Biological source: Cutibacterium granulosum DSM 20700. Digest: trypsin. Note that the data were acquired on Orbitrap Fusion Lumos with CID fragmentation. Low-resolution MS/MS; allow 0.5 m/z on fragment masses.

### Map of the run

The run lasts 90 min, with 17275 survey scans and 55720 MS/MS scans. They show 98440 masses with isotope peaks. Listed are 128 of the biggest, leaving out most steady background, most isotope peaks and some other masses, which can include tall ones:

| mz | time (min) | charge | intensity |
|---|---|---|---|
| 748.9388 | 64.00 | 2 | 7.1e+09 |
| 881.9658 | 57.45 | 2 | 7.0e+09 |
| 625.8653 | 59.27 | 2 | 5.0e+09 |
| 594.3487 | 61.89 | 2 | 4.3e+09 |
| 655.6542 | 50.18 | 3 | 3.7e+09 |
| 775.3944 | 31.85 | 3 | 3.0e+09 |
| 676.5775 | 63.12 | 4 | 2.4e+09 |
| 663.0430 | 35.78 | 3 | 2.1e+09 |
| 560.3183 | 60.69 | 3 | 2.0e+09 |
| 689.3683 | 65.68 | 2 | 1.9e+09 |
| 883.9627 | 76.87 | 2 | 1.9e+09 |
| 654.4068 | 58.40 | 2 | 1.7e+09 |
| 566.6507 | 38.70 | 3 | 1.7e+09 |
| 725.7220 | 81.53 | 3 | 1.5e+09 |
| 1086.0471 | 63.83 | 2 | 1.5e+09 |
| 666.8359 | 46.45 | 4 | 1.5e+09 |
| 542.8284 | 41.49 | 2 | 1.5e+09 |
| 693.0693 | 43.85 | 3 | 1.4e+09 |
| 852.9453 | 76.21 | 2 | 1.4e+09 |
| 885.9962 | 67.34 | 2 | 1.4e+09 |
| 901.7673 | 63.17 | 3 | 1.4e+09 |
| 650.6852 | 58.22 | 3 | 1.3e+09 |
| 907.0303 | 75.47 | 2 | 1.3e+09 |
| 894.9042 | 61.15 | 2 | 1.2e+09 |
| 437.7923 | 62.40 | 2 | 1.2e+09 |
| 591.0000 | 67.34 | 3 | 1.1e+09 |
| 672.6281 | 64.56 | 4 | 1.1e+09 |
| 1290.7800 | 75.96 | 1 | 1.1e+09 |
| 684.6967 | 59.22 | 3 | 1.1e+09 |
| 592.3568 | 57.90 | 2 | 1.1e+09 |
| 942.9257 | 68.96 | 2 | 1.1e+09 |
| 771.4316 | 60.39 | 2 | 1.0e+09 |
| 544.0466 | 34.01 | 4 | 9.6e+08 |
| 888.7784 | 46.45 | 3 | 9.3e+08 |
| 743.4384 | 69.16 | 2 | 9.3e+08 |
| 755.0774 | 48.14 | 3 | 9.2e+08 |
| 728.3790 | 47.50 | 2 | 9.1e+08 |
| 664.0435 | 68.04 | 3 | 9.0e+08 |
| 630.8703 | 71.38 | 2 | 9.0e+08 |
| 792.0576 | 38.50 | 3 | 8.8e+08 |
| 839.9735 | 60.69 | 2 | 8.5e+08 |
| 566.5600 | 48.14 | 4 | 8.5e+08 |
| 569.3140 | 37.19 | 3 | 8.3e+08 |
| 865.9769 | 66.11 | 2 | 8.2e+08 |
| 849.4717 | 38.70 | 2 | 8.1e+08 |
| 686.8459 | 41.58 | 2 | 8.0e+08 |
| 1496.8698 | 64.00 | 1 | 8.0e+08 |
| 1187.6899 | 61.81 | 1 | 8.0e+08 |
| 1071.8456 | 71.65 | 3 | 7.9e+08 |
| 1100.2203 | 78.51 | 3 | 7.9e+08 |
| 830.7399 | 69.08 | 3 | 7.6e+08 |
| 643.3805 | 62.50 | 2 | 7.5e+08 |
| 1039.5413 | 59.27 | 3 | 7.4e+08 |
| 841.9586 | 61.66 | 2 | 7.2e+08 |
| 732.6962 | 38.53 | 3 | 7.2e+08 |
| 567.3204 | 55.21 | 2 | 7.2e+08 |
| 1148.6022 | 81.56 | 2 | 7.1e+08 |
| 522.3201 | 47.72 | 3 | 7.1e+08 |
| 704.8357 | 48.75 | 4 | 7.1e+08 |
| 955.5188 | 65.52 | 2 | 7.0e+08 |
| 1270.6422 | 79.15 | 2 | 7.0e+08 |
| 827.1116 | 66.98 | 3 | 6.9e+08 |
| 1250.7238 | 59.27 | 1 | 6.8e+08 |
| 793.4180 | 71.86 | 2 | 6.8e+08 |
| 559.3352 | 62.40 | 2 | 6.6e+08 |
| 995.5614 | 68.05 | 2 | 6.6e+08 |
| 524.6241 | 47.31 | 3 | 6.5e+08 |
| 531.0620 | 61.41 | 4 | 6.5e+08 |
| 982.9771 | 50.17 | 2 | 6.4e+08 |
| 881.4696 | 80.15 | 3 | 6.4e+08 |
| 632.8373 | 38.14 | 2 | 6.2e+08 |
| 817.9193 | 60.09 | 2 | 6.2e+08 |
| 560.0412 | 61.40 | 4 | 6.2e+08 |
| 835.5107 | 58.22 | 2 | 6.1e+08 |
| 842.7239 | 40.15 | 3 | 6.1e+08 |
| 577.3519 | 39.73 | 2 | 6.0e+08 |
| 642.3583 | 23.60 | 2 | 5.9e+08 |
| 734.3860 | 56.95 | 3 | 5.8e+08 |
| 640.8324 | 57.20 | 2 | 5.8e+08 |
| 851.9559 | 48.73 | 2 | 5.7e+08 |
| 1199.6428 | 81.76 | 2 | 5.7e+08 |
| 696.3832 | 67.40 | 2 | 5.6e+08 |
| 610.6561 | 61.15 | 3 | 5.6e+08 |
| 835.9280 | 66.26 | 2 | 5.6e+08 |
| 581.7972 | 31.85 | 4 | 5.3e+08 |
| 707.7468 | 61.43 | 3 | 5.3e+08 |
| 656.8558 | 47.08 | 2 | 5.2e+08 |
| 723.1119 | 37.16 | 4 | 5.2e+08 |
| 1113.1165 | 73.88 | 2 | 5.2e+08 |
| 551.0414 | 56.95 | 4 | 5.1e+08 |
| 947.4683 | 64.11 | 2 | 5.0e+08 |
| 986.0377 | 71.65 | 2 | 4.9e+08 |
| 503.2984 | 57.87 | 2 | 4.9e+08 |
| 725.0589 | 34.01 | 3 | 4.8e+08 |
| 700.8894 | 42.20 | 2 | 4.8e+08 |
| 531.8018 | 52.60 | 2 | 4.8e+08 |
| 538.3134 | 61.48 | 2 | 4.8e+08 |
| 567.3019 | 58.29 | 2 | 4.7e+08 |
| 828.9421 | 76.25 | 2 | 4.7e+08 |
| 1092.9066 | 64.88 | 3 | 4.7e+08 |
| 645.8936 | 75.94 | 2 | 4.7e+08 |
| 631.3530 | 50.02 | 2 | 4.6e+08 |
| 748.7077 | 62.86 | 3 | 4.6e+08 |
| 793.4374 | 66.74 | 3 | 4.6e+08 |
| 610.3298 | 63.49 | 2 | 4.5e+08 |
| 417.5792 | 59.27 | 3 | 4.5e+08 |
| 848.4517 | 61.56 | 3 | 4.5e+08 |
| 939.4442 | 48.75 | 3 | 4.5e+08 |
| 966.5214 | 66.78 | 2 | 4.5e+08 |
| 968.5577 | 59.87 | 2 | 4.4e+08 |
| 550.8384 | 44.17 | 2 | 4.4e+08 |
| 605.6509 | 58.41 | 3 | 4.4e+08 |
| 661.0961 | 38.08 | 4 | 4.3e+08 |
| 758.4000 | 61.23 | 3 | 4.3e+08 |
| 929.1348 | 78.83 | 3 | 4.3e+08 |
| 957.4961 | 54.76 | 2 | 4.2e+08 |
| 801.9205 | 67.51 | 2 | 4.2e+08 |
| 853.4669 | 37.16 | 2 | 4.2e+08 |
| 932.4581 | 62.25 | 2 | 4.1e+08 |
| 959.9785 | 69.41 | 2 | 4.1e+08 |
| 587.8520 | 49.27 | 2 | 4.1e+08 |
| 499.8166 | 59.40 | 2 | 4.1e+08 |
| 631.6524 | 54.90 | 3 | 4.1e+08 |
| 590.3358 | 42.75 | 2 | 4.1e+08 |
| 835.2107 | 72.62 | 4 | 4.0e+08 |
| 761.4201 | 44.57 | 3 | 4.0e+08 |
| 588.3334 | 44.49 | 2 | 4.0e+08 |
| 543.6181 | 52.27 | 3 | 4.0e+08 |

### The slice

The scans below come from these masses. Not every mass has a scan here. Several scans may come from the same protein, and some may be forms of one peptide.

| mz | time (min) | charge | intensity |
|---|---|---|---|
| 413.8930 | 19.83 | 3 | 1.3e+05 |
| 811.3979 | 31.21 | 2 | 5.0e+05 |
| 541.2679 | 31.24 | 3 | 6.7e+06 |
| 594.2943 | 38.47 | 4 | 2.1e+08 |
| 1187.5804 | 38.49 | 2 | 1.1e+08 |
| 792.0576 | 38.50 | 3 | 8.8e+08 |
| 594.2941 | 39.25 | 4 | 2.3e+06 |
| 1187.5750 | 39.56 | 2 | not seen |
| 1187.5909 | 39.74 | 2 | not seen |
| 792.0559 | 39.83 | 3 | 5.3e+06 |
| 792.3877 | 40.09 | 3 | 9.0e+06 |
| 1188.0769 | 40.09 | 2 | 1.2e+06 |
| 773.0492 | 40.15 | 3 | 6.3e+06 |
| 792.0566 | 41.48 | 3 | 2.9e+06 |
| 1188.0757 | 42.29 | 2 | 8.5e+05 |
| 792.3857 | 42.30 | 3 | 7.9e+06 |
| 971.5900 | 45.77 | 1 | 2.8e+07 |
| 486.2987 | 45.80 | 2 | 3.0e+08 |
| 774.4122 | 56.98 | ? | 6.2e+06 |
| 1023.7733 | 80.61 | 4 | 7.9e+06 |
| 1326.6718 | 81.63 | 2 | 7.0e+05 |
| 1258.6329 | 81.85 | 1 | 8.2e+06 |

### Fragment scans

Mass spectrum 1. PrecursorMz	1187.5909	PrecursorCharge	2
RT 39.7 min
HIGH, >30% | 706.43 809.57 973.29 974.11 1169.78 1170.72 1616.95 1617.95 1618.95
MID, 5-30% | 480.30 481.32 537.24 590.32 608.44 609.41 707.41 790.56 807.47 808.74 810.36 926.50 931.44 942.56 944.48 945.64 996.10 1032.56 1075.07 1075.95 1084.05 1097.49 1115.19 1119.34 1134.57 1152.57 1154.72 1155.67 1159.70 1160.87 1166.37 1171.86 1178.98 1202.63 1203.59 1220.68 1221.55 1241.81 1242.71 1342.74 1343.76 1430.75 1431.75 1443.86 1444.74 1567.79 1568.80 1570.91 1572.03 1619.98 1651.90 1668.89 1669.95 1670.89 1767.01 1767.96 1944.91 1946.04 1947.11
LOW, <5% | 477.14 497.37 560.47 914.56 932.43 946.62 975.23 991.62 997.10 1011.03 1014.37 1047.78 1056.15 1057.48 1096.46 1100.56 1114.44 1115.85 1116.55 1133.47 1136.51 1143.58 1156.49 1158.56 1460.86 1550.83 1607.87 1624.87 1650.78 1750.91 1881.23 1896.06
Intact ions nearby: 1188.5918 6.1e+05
Interpretation: HAQGTIC[+57.0215]YTTSPIHTPESFVK - probable
Source protein: Oxaloacetate decarboxylase (H641_04583, U1FCV3)
Explained peaks: [(480.30, "y(4)"), (609.41, "y(5)"), (706.43, "y(6)"), (807.47, "y(7)"), (944.48, "y(8)"), (1057.48, "y(9)"), (1154.72, "y(10)"), (1241.81, "y(11)"), (1342.74, "y(12)"), (1443.86, "y(13)"), (1767.01, "y(15)"), (1119.34, "y(20)++"), (608.44, "b(6)"), (931.44, "b(8)"), (1032.56, "b(9)"), (1133.47, "b(10)"), (1220.68, "b(11)"), (1430.75, "b(13)"), (1567.79, "b(14)"), (1668.89, "b(15)"), (926.50, "y(8)-H2O"), (590.32, "b(6)-H2O"), (914.56, "b(8)-NH3"), (1116.55, "b(10)-NH3"), (1202.63, "b(11)-H2O"), (1550.83, "b(14)-NH3"), (1650.78, "b(15)-H2O"), (707.41, "y(6) isotope"), (932.43, "b(8) isotope"), (945.64, "y(8) isotope"), (1155.67, "y(10) isotope"), (1242.71, "y(11) isotope"), (1431.75, "b(13) isotope"), (1444.74, "y(13) isotope")]

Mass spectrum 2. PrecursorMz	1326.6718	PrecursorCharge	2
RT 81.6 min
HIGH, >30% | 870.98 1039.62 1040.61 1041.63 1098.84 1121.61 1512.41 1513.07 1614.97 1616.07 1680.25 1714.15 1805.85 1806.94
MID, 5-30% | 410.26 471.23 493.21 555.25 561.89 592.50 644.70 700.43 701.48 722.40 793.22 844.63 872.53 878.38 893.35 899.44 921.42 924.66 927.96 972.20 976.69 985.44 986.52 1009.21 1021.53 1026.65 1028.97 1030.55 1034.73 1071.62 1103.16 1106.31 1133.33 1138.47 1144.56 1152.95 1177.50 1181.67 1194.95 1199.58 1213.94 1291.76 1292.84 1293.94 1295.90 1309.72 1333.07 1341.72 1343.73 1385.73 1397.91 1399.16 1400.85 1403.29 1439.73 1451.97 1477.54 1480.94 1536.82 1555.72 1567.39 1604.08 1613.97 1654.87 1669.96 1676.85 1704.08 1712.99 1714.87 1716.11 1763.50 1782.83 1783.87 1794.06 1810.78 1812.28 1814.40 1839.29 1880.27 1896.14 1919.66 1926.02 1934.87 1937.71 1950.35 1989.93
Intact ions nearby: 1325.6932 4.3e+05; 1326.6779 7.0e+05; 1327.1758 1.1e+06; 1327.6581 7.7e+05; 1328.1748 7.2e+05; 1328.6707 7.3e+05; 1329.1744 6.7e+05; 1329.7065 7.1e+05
Interpretation: unassigned

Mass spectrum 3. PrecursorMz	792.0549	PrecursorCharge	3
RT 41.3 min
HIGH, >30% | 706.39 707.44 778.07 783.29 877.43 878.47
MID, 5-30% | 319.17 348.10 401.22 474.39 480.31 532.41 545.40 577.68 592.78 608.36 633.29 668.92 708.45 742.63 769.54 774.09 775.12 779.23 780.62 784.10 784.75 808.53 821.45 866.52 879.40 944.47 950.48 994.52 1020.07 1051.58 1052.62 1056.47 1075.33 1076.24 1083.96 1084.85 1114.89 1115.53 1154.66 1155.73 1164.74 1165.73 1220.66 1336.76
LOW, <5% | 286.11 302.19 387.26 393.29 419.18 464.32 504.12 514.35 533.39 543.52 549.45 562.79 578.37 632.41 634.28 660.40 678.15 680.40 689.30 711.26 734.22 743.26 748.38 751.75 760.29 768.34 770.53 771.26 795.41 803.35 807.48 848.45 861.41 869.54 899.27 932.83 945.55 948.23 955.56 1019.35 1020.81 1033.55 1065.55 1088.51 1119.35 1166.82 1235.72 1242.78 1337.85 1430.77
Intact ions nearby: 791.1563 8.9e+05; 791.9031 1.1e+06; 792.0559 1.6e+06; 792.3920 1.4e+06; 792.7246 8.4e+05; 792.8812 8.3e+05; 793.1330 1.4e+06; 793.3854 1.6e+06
Same neutral mass as scan 1, in a different charge state, but 2 min later. The peaks in common include that scan's b(6), b(11), b(13), y(4), y(6), y(7), y(8) and y(10).
Interpretation: HAQGTIC[+57.0215]YTTSPIHTPESFVK - secure
Source protein: Oxaloacetate decarboxylase (H641_04583, U1FCV3)
Explained peaks: [(393.29, "y(3)"), (480.31, "y(4)"), (706.39, "y(6)"), (807.48, "y(7)"), (944.47, "y(8)"), (1154.66, "y(10)"), (1083.96, "y(19)++"), (608.36, "b(6)"), (768.34, "b(7)"), (1220.66, "b(11)"), (1430.77, "b(13)"), (319.17, "b(3)-H2O"), (707.44, "y(6) isotope"), (945.55, "y(8) isotope"), (1155.73, "y(10) isotope")]

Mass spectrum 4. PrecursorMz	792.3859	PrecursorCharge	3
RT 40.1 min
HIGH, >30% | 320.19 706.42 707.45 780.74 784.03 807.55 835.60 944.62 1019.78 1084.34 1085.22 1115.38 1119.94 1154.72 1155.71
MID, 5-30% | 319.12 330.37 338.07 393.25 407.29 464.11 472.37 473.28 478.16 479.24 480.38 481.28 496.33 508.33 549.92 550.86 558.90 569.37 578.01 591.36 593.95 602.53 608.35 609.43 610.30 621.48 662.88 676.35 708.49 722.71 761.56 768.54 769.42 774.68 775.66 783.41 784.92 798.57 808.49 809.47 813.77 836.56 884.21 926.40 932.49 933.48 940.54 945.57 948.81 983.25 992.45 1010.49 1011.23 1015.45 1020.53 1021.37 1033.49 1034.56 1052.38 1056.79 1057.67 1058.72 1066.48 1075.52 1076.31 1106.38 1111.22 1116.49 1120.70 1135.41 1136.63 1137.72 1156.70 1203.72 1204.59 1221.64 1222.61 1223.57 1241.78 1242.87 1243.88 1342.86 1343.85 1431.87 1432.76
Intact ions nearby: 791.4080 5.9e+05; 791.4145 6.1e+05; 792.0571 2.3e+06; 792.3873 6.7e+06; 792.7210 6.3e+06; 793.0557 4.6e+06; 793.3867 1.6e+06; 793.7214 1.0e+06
Relative to scan 1, this peptide measures about 0.97 Da heavier. Shared peaks include that scan's y(4), y(6), y(7), y(8), y(9), y(10), y(11) and y(12).
Interpretation: HAQ[+0.9840]GTIC[+57.0215]YTTSPIHTPESFVK - probable
Source protein: Oxaloacetate decarboxylase (H641_04583, U1FCV3)
Explained peaks: [(393.25, "y(3)"), (480.38, "y(4)"), (706.42, "y(6)"), (807.55, "y(7)"), (944.62, "y(8)"), (1057.67, "y(9)"), (1154.72, "y(10)"), (578.01, "y(10)++"), (1241.78, "y(11)"), (621.48, "y(11)++"), (1342.86, "y(12)"), (722.71, "y(13)++"), (940.54, "y(16)++"), (1019.78, "y(18)++"), (1084.34, "y(19)++"), (1119.94, "y(20)++"), (496.33, "b(5)"), (769.42, "b(7)"), (932.49, "b(8)"), (1033.49, "b(9)"), (1221.64, "b(11)"), (1431.87, "b(13)"), (835.60, "b(15)++"), (948.81, "b(17)++"), (1115.38, "b(20)++"), (1136.63, "y(10)-H2O"), (1137.72, "y(10)-NH3"), (320.19, "b(3)-H2O"), (558.90, "b(10)-H2O++"), (602.53, "b(11)-H2O++"), (591.36, "b(6)-H2O or y(5)-H2O"), (609.43, "y(5) or b(6)"), (884.21, "y(15)++ or b(16)++"), (707.45, "y(6) isotope"), (808.49, "y(7) isotope"), (933.48, "b(8) isotope"), (945.57, "y(8) isotope"), (1058.72, "y(9) isotope"), (1155.71, "y(10) isotope"), (1222.61, "b(11) isotope"), (1242.87, "y(11) isotope"), (1343.85, "y(12) isotope"), (1432.76, "b(13) isotope")]

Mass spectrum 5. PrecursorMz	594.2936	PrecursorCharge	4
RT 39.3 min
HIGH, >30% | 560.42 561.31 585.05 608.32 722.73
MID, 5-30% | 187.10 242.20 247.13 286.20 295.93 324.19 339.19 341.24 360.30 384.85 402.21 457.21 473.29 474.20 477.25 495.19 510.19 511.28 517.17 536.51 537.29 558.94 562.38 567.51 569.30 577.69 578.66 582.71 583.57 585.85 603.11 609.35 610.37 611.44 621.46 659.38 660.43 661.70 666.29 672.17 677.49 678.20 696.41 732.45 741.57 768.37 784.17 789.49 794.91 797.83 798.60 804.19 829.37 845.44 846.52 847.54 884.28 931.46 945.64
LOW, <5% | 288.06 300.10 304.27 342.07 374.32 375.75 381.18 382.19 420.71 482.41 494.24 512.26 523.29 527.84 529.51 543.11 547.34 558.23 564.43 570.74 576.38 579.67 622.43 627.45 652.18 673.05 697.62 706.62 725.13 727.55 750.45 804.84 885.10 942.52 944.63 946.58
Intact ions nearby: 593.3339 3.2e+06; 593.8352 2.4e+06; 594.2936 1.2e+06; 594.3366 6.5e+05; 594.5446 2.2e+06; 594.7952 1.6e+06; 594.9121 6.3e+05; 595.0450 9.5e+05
Same neutral mass as scan 3, at another charge, but 2 min earlier. Recurring here: scan 3's b(6), b(7) and y(8).
Interpretation: HAQGTIC[+57.0215]YTTSPIHTPESFVK - secure
Source protein: Oxaloacetate decarboxylase (H641_04583, U1FCV3)
Explained peaks: [(944.63, "y(8)"), (577.69, "y(10)++"), (621.46, "y(11)++"), (672.17, "y(12)++"), (804.19, "y(14)++"), (884.28, "y(15)++"), (495.19, "b(5)"), (608.32, "b(6)"), (768.37, "b(7)"), (384.85, "b(7)++"), (931.46, "b(8)"), (659.38, "b(12)++"), (789.49, "y(7)-H2O"), (477.25, "b(5)-H2O"), (722.73, "y(13)++ or y(19)+++")]

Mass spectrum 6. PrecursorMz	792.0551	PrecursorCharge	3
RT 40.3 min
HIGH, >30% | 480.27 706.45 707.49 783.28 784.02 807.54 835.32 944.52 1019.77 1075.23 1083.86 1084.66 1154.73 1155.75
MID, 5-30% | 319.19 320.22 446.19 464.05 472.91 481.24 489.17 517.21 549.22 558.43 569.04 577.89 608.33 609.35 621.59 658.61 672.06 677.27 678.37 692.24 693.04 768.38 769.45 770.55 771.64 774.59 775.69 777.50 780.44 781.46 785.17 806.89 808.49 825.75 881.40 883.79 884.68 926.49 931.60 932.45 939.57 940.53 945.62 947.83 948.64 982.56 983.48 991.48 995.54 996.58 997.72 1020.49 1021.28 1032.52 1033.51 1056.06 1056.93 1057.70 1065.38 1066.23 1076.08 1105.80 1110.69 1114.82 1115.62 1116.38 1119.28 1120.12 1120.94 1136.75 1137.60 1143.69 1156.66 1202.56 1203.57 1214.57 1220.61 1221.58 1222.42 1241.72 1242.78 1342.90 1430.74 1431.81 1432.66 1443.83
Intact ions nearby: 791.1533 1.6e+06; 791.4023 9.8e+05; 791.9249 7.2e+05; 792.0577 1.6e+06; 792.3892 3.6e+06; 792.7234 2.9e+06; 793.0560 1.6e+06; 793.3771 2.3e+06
The same precursor as scan 3. Shared peaks include scan 3's b(11), b(13), y(4), y(6), y(7), y(8), y(10) and y(19)++.
Interpretation: HAQGTIC[+57.0215]YTTSPIHTPESFVK - secure
Source protein: Oxaloacetate decarboxylase (H641_04583, U1FCV3)
Explained peaks: [(480.27, "y(4)"), (609.35, "y(5)"), (706.45, "y(6)"), (807.54, "y(7)"), (944.52, "y(8)"), (472.91, "y(8)++"), (1057.70, "y(9)"), (1154.73, "y(10)"), (577.89, "y(10)++"), (1241.72, "y(11)"), (621.59, "y(11)++"), (1342.90, "y(12)"), (672.06, "y(12)++"), (1443.83, "y(13)"), (940.53, "y(16)++"), (1019.77, "y(18)++"), (1083.86, "y(19)++"), (1119.28, "y(20)++"), (608.33, "b(6)"), (768.38, "b(7)"), (1032.52, "b(9)"), (1220.61, "b(11)"), (1430.74, "b(13)"), (835.32, "b(15)++"), (1065.38, "b(19)++"), (1114.82, "b(20)++"), (926.49, "y(8)-H2O"), (319.19, "b(3)-H2O"), (558.43, "b(10)-H2O++"), (1202.56, "b(11)-H2O"), (1056.06, "b(19)-H2O++"), (931.60, "b(8) or y(16)-H2O++"), (991.48, "b(18)++ or y(17)++"), (481.24, "y(4) isotope"), (707.49, "y(6) isotope"), (808.49, "y(7) isotope"), (945.62, "y(8) isotope"), (1155.75, "y(10) isotope"), (1221.58, "b(11) isotope")]

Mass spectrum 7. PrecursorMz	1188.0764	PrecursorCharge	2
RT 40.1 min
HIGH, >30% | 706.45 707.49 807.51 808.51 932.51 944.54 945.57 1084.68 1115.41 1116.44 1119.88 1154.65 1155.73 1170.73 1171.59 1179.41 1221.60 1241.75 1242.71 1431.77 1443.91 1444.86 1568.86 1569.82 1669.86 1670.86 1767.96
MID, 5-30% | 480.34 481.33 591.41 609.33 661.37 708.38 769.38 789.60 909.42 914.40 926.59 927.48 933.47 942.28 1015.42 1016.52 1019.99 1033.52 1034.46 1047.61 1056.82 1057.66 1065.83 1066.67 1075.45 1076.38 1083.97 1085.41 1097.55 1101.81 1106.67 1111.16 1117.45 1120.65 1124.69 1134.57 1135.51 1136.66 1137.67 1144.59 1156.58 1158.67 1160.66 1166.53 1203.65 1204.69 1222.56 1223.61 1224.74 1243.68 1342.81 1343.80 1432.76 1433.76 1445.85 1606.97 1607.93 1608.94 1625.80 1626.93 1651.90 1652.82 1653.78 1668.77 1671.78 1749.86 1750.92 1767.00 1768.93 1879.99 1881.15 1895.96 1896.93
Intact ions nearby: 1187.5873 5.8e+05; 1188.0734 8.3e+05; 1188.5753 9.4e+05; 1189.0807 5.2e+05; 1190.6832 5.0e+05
Same neutral mass as scan 4, in a different charge state and at about the same time. Recurring here: scan 4's y(6), y(7), y(8), y(9), y(10), y(11), y(12) and y(20)++.
Interpretation: HAQ[+0.9840]GTIC[+57.0215]YTTSPIHTPESFVK - favoured
Source protein: Oxaloacetate decarboxylase (H641_04583, U1FCV3), if the peptide is right
Explained peaks: [(480.34, "y(4)"), (706.45, "y(6)"), (807.51, "y(7)"), (944.54, "y(8)"), (1057.66, "y(9)"), (1154.65, "y(10)"), (1241.75, "y(11)"), (1342.81, "y(12)"), (1443.91, "y(13)"), (1606.97, "y(14)"), (1879.99, "y(16)"), (1119.88, "y(20)++"), (769.38, "b(7)"), (932.51, "b(8)"), (1033.52, "b(9)"), (1134.57, "b(10)"), (1221.60, "b(11)"), (1431.77, "b(13)"), (1568.86, "b(14)"), (1669.86, "b(15)"), (1895.96, "b(17)"), (789.60, "y(7)-H2O"), (926.59, "y(8)-H2O"), (914.40, "b(8)-H2O"), (1015.42, "b(9)-H2O"), (1203.65, "b(11)-H2O"), (1651.90, "b(15)-H2O"), (591.41, "b(6)-H2O or y(5)-H2O"), (609.33, "y(5) or b(6)"), (1749.86, "b(16)-NH3 or y(15)-NH3"), (1767.00, "y(15) or b(16)"), (1179.41, "precursor-H2O++"), (481.33, "y(4) isotope"), (707.49, "y(6) isotope"), (933.47, "b(8) isotope"), (1135.51, "b(10) isotope"), (1155.73, "y(10) isotope"), (1222.56, "b(11) isotope"), (1242.71, "y(11) isotope"), (1343.80, "y(12) isotope"), (1432.76, "b(13) isotope"), (1569.82, "b(14) isotope"), (1670.86, "b(15) isotope"), (1881.15, "y(16) isotope")]

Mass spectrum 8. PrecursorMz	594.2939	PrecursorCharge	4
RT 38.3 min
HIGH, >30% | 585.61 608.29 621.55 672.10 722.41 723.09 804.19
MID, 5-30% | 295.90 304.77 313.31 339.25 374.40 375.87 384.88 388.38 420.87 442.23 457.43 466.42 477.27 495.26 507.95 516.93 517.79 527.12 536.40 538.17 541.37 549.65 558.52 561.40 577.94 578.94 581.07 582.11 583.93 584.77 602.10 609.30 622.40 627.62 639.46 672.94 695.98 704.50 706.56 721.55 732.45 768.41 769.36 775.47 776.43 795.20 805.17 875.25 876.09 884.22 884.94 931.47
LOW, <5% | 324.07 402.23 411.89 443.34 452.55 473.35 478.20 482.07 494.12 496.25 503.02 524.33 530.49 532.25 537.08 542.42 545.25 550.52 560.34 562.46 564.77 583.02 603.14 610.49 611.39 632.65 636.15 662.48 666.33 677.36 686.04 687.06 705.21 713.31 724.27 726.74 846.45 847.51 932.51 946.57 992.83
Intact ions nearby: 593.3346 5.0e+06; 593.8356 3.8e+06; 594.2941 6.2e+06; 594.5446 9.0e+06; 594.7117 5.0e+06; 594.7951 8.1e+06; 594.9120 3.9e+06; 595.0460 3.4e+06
The same precursor as scan 5. The peaks in common include that scan's b(6), b(7), b(7)++, y(10)++, y(11)++, y(12)++, y(14)++ and y(15)++.
Interpretation: HAQGTIC[+57.0215]YTTSPIHTPESFVK - secure
Source protein: Oxaloacetate decarboxylase (H641_04583, U1FCV3)
Explained peaks: [(577.94, "y(10)++"), (621.55, "y(11)++"), (672.10, "y(12)++"), (722.41, "y(13)++"), (804.19, "y(14)++"), (536.40, "y(14)+++"), (884.22, "y(15)++"), (495.26, "b(5)"), (608.29, "b(6)"), (304.77, "b(6)++"), (768.41, "b(7)"), (384.88, "b(7)++"), (466.42, "b(8)++"), (516.93, "b(9)++"), (477.27, "b(5)-H2O"), (775.47, "b(14)-H2O++"), (496.25, "b(5) isotope"), (769.36, "b(7) isotope")]

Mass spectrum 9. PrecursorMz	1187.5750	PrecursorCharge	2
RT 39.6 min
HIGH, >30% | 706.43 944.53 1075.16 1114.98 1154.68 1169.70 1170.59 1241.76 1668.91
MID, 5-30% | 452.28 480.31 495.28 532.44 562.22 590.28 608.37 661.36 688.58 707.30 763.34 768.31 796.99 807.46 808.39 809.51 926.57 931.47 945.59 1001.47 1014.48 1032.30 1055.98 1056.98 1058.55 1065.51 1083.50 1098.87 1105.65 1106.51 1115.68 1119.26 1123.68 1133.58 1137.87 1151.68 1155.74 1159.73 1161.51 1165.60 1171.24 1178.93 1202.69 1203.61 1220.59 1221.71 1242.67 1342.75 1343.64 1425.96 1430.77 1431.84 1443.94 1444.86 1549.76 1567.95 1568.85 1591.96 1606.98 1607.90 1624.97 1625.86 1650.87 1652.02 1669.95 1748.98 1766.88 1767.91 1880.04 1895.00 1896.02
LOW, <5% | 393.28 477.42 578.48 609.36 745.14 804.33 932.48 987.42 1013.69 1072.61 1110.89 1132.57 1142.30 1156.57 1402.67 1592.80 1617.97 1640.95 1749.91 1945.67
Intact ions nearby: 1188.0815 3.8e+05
Same neutral mass as scan 3, at another charge, but 2 min earlier. The peaks in common include scan 3's b(11), b(13), y(3), y(4), y(6), y(7), y(8) and y(10).
Interpretation: HAQGTIC[+57.0215]YTTSPIHTPESFVK - secure
Source protein: Oxaloacetate decarboxylase (H641_04583, U1FCV3)
Explained peaks: [(393.28, "y(3)"), (480.31, "y(4)"), (609.36, "y(5)"), (706.43, "y(6)"), (807.46, "y(7)"), (944.53, "y(8)"), (1154.68, "y(10)"), (1241.76, "y(11)"), (1342.75, "y(12)"), (1443.94, "y(13)"), (1606.98, "y(14)"), (1766.88, "y(15)"), (1880.04, "y(16)"), (1119.26, "y(20)++"), (495.28, "b(5)"), (608.37, "b(6)"), (768.31, "b(7)"), (931.47, "b(8)"), (1133.58, "b(10)"), (1220.59, "b(11)"), (1430.77, "b(13)"), (1567.95, "b(14)"), (1668.91, "b(15)"), (1895.00, "b(17)"), (1114.98, "b(20)++"), (688.58, "y(6)-H2O"), (926.57, "y(8)-H2O"), (1425.96, "y(13)-H2O"), (477.42, "b(5)-H2O"), (590.28, "b(6)-H2O"), (1014.48, "b(9)-H2O"), (1202.69, "b(11)-H2O"), (1549.76, "b(14)-H2O"), (1650.87, "b(15)-H2O"), (1402.67, "a(13)"), (1640.95, "a(15)"), (1178.93, "precursor-H2O++"), (707.30, "y(6) isotope"), (808.39, "y(7) isotope"), (932.48, "b(8) isotope"), (945.59, "y(8) isotope"), (1155.74, "y(10) isotope"), (1221.71, "b(11) isotope"), (1242.67, "y(11) isotope"), (1431.84, "b(13) isotope"), (1444.86, "y(13) isotope"), (1568.85, "b(14) isotope"), (1607.90, "y(14) isotope"), (1652.02, "b(15)-H2O isotope"), (1669.95, "b(15) isotope"), (1767.91, "y(15) isotope"), (1896.02, "b(17) isotope")]

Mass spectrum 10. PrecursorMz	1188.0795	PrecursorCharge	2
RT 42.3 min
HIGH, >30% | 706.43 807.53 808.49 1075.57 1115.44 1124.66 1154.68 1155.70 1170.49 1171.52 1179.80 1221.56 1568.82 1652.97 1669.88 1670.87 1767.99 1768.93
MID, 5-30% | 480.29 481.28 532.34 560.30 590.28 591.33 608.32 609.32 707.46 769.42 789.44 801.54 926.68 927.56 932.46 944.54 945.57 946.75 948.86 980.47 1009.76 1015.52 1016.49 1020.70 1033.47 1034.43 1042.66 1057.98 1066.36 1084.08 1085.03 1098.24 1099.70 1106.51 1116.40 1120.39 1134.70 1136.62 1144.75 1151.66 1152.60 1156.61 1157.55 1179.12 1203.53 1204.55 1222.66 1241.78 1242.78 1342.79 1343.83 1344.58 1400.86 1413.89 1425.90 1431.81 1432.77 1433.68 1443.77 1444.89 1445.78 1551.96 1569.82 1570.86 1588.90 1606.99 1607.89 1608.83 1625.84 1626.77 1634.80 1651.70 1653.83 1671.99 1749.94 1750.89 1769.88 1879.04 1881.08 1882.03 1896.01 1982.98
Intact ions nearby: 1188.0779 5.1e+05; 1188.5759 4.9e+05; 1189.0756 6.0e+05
Interpretation: unassigned

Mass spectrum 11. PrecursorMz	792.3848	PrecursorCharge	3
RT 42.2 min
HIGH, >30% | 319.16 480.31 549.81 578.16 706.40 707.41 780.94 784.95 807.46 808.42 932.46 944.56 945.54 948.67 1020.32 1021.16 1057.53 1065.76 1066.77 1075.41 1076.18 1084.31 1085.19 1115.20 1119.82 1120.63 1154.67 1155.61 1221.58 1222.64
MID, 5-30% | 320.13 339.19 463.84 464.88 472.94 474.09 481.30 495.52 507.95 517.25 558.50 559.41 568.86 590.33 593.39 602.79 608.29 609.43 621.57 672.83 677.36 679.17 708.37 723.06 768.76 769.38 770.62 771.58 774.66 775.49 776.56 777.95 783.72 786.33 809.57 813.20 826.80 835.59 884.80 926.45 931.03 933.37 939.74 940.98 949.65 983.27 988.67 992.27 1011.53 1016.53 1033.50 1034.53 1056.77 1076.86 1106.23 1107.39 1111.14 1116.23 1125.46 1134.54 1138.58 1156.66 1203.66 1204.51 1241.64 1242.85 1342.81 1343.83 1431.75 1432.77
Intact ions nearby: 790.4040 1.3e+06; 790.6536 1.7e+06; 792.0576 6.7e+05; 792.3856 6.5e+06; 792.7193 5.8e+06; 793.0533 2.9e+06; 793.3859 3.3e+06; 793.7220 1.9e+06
Interpretation: no peptide assigned

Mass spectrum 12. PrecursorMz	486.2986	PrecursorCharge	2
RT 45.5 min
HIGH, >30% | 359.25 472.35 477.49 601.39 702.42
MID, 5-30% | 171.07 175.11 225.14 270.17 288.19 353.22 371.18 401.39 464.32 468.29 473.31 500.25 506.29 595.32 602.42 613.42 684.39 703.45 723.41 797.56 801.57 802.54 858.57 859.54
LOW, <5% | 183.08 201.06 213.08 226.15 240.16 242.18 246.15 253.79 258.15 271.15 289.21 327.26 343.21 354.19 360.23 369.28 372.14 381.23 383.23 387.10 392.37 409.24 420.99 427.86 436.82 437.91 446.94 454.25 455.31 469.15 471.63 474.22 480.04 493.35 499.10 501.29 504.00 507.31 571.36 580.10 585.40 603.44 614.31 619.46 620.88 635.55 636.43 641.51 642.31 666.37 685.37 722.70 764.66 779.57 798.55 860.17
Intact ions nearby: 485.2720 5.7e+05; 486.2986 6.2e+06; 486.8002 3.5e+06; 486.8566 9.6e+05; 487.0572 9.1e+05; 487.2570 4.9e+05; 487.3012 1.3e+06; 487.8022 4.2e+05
Interpretation: IGVTELALR - secure
Source protein: Oxaloacetate decarboxylase (H641_04583, U1FCV3)
Explained peaks: [(175.11, "y(1)"), (288.19, "y(2)"), (359.25, "y(3)"), (472.35, "y(4)"), (601.39, "y(5)"), (702.42, "y(6)"), (801.57, "y(7)"), (401.39, "y(7)++"), (858.57, "y(8)"), (171.07, "b(2)"), (270.17, "b(3)"), (371.18, "b(4)"), (500.25, "b(5)"), (613.42, "b(6)"), (797.56, "b(8)"), (353.22, "b(4)-H2O"), (595.32, "b(6)-H2O"), (666.37, "b(7)-H2O"), (585.40, "a(6)"), (477.49, "precursor-H2O++"), (354.19, "b(4)-H2O isotope"), (360.23, "y(3) isotope"), (372.14, "b(4) isotope"), (473.31, "y(4) isotope"), (501.29, "b(5) isotope"), (602.42, "y(5) isotope"), (614.31, "b(6) isotope"), (703.45, "y(6) isotope"), (798.55, "b(8) isotope"), (802.54, "y(7) isotope"), (859.54, "y(8) isotope")]

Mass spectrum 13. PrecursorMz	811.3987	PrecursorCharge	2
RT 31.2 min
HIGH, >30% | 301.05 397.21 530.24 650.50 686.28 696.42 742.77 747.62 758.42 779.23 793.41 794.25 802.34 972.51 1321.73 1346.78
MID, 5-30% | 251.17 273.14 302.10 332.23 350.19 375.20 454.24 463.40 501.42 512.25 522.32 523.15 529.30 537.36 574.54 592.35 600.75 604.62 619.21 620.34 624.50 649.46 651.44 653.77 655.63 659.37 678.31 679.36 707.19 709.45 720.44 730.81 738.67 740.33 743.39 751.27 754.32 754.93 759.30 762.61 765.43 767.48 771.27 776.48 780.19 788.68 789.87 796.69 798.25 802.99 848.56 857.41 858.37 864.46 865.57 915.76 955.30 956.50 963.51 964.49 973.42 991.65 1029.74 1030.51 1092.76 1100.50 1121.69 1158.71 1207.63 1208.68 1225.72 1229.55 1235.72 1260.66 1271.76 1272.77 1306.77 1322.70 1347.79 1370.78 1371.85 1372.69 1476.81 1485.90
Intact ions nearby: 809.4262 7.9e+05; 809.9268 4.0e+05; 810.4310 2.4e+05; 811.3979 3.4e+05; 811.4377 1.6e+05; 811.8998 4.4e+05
Interpretation: HYNDEVVDKFVEK - secure
Source protein: Oxaloacetate decarboxylase (H641_04583, U1FCV3)
Explained peaks: [(375.20, "y(3)"), (522.32, "y(4)"), (650.50, "y(5)"), (765.43, "y(6)"), (864.46, "y(7)"), (963.51, "y(8)"), (1092.76, "y(9)"), (1207.63, "y(10)"), (604.62, "y(10)++"), (1321.73, "y(11)"), (742.77, "y(12)++"), (301.05, "b(2)"), (530.24, "b(4)"), (659.37, "b(5)"), (758.42, "b(6)"), (857.41, "b(7)"), (972.51, "b(8)"), (1100.50, "b(9)"), (1346.78, "b(11)"), (397.21, "b(3)-H2O"), (512.25, "b(4)-H2O"), (740.33, "b(6)-H2O"), (1229.55, "b(10)-H2O"), (273.14, "a(2)"), (802.34, "precursor-H2O++"), (523.15, "y(4) isotope"), (651.44, "y(5) isotope"), (759.30, "b(6) isotope"), (858.37, "b(7) isotope"), (964.49, "y(8) isotope"), (973.42, "b(8) isotope"), (1208.68, "y(10) isotope"), (1322.70, "y(11) isotope"), (1347.79, "b(11) isotope")]

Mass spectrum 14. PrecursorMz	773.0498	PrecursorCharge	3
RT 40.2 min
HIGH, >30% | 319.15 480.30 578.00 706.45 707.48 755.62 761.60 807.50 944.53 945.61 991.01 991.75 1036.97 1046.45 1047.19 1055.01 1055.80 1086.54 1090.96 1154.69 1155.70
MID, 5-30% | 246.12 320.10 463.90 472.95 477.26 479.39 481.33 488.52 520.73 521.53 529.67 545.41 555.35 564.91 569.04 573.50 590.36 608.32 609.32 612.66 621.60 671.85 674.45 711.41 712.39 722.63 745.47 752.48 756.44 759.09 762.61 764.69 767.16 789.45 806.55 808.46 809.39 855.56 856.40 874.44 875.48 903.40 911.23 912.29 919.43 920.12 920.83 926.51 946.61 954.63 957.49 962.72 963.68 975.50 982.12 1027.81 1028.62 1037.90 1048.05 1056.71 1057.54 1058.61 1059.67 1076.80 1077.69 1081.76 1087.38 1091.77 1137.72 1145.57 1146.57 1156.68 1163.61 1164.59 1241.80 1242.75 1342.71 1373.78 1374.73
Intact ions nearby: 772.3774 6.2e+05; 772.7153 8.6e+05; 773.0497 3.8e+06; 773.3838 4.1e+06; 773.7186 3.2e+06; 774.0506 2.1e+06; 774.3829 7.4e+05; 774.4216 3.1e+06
Relative to scan 9, this peptide measures about 57.01 Da lighter. Recurring here: scan 9's y(4), y(6), y(7), y(8), y(10), y(11) and y(12). Shifted by that mass, divided by the ion's charge: that scan's b(7) to 711.41, b(8) to 874.44, b(11) to 1163.61, b(13) to 1373.78, y(20)++ to 1090.96.
Interpretation: HAQGTICYTTSPIHTPESFVK - secure
Source protein: Oxaloacetate decarboxylase (H641_04583, U1FCV3)
Explained peaks: [(246.12, "y(2)"), (480.30, "y(4)"), (706.45, "y(6)"), (807.50, "y(7)"), (944.53, "y(8)"), (472.95, "y(8)++"), (1057.54, "y(9)"), (1154.69, "y(10)"), (578.00, "y(10)++"), (1241.80, "y(11)"), (621.60, "y(11)++"), (1342.71, "y(12)"), (671.85, "y(12)++"), (722.63, "y(13)++"), (912.29, "y(16)++"), (962.72, "y(17)++"), (991.01, "y(18)++"), (1055.01, "y(19)++"), (1090.96, "y(20)++"), (711.41, "b(7)"), (874.44, "b(8)"), (975.50, "b(9)"), (488.52, "b(9)++"), (1163.61, "b(11)"), (1373.78, "b(13)"), (806.55, "b(15)++"), (919.43, "b(17)++"), (1036.97, "b(19)++"), (789.45, "y(7)-H2O"), (926.51, "y(8)-H2O"), (477.26, "b(5)-H2O"), (590.36, "b(6)-H2O"), (856.40, "b(8)-H2O"), (957.49, "b(9)-H2O"), (1145.57, "b(11)-H2O"), (573.50, "b(11)-H2O++"), (767.16, "precursor-H2O+++"), (481.33, "y(4) isotope"), (707.48, "y(6) isotope"), (712.39, "b(7) isotope"), (808.46, "y(7) isotope"), (875.48, "b(8) isotope"), (945.61, "y(8) isotope"), (1155.70, "y(10) isotope"), (1164.59, "b(11) isotope"), (1242.75, "y(11) isotope"), (1374.73, "b(13) isotope")]

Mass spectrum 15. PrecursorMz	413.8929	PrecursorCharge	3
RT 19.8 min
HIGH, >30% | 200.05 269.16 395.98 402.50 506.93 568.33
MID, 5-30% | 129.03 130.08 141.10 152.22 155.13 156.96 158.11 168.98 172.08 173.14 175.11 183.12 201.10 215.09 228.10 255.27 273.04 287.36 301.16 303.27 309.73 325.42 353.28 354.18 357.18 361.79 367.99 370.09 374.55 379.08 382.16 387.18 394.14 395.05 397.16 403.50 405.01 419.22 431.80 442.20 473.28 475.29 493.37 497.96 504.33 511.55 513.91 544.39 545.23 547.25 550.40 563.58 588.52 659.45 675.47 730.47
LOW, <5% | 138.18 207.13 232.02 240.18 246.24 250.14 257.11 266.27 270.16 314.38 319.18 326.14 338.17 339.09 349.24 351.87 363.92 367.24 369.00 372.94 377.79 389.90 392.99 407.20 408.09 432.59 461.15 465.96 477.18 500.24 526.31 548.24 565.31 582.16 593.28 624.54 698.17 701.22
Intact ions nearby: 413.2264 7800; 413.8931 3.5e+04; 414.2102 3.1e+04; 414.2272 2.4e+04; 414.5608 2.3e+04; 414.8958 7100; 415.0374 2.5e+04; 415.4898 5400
Interpretation: NLEHAMAAVKR - secure
Source protein: Oxaloacetate decarboxylase (H641_04583, U1FCV3)
Explained peaks: [(175.11, "y(1)"), (303.27, "y(2)"), (402.50, "y(3)"), (473.28, "y(4)"), (544.39, "y(5)"), (273.04, "y(5)++"), (675.47, "y(6)"), (442.20, "y(8)++"), (506.93, "y(9)++"), (563.58, "y(10)++"), (228.10, "b(2)"), (357.18, "b(3)"), (565.31, "b(5)"), (158.11, "y(1)-NH3"), (200.05, "a(2)"), (403.50, "y(3) isotope")]

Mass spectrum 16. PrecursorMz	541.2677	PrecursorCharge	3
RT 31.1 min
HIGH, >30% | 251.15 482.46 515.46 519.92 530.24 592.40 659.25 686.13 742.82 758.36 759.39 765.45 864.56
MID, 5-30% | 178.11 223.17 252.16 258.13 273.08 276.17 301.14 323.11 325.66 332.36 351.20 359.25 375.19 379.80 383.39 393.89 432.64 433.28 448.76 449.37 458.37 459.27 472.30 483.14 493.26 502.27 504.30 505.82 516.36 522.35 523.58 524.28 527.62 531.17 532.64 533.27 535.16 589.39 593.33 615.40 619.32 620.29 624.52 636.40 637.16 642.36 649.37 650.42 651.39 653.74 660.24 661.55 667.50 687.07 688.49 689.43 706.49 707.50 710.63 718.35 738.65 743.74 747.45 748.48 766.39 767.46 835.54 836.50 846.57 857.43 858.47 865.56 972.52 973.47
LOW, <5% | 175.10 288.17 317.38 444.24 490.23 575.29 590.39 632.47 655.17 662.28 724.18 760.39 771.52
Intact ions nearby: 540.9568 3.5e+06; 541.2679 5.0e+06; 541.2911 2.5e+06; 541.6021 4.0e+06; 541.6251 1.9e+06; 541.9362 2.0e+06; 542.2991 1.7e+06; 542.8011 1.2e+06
Same neutral mass as scan 13, at another charge and at about the same time. Recurring here: that scan's b(7), b(8), y(3), y(4), y(5), y(6), y(7) and y(12)++.
Interpretation: HYNDEVVDKFVEK - secure
Source protein: Oxaloacetate decarboxylase (H641_04583, U1FCV3)
Explained peaks: [(276.17, "y(2)"), (375.19, "y(3)"), (522.35, "y(4)"), (650.42, "y(5)"), (765.45, "y(6)"), (383.39, "y(6)++"), (864.56, "y(7)"), (482.46, "y(8)++"), (661.55, "y(11)++"), (742.82, "y(12)++"), (301.14, "b(2)"), (530.24, "b(4)"), (659.25, "b(5)"), (758.36, "b(6)"), (379.80, "b(6)++"), (857.43, "b(7)"), (972.52, "b(8)"), (624.52, "b(10)++"), (738.65, "b(12)++"), (504.30, "y(4)-H2O"), (632.47, "y(5)-H2O"), (747.45, "y(6)-H2O"), (531.17, "b(4) isotope"), (651.39, "y(5) isotope"), (660.24, "b(5) isotope"), (748.48, "y(6)-H2O isotope"), (759.39, "b(6) isotope"), (766.39, "y(6) isotope"), (858.47, "b(7) isotope"), (865.56, "y(7) isotope"), (973.47, "b(8) isotope")]

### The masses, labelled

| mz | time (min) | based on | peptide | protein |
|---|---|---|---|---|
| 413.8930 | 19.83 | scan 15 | NLEHAMAAVKR | Oxaloacetate decarboxylase (U1FCV3) |
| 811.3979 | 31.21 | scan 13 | HYNDEVVDKFVEK | Oxaloacetate decarboxylase (U1FCV3) |
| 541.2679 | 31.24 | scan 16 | HYNDEVVDKFVEK | Oxaloacetate decarboxylase (U1FCV3) |
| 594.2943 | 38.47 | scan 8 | HAQGTIC[+57.0215]YTTSPIHTPESFVK | Oxaloacetate decarboxylase (U1FCV3) |
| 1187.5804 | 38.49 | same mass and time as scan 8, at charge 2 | HAQGTIC[+57.0215]YTTSPIHTPESFVK | Oxaloacetate decarboxylase (U1FCV3) |
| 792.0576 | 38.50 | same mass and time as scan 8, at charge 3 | HAQGTIC[+57.0215]YTTSPIHTPESFVK | Oxaloacetate decarboxylase (U1FCV3) |
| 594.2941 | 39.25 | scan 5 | HAQGTIC[+57.0215]YTTSPIHTPESFVK | Oxaloacetate decarboxylase (U1FCV3) |
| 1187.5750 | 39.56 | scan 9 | HAQGTIC[+57.0215]YTTSPIHTPESFVK | Oxaloacetate decarboxylase (U1FCV3) |
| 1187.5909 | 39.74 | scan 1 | HAQGTIC[+57.0215]YTTSPIHTPESFVK | Oxaloacetate decarboxylase (U1FCV3) |
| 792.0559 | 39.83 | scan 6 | HAQGTIC[+57.0215]YTTSPIHTPESFVK | Oxaloacetate decarboxylase (U1FCV3) |
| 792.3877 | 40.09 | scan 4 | HAQ[+0.9840]GTIC[+57.0215]YTTSPIHTPESFVK | Oxaloacetate decarboxylase (U1FCV3) |
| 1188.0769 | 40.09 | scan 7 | HAQ[+0.9840]GTIC[+57.0215]YTTSPIHTPESFVK (uncertain) | Oxaloacetate decarboxylase (U1FCV3), if the peptide is right |
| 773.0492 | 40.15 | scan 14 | HAQGTICYTTSPIHTPESFVK | Oxaloacetate decarboxylase (U1FCV3) |
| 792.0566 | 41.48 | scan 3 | HAQGTIC[+57.0215]YTTSPIHTPESFVK | Oxaloacetate decarboxylase (U1FCV3) |
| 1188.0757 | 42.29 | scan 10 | no label | - |
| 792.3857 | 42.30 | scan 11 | no label | - |
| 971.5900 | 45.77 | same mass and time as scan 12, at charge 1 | IGVTELALR | Oxaloacetate decarboxylase (U1FCV3) |
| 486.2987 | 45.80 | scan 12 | IGVTELALR | Oxaloacetate decarboxylase (U1FCV3) |
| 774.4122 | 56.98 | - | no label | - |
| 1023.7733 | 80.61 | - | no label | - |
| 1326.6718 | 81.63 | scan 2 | no label | - |
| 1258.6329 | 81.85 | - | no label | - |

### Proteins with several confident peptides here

- Scans 1, 3, 4, 5, 6, 8, 9, 12, 13, 14, 15 and 16: 4 peptides of Oxaloacetate decarboxylase (H641_04583, U1FCV3). These scans cover residues 6-14, 94-106, 126-136 and 140-160 of its 497 residues. Scan 7 may belong here too.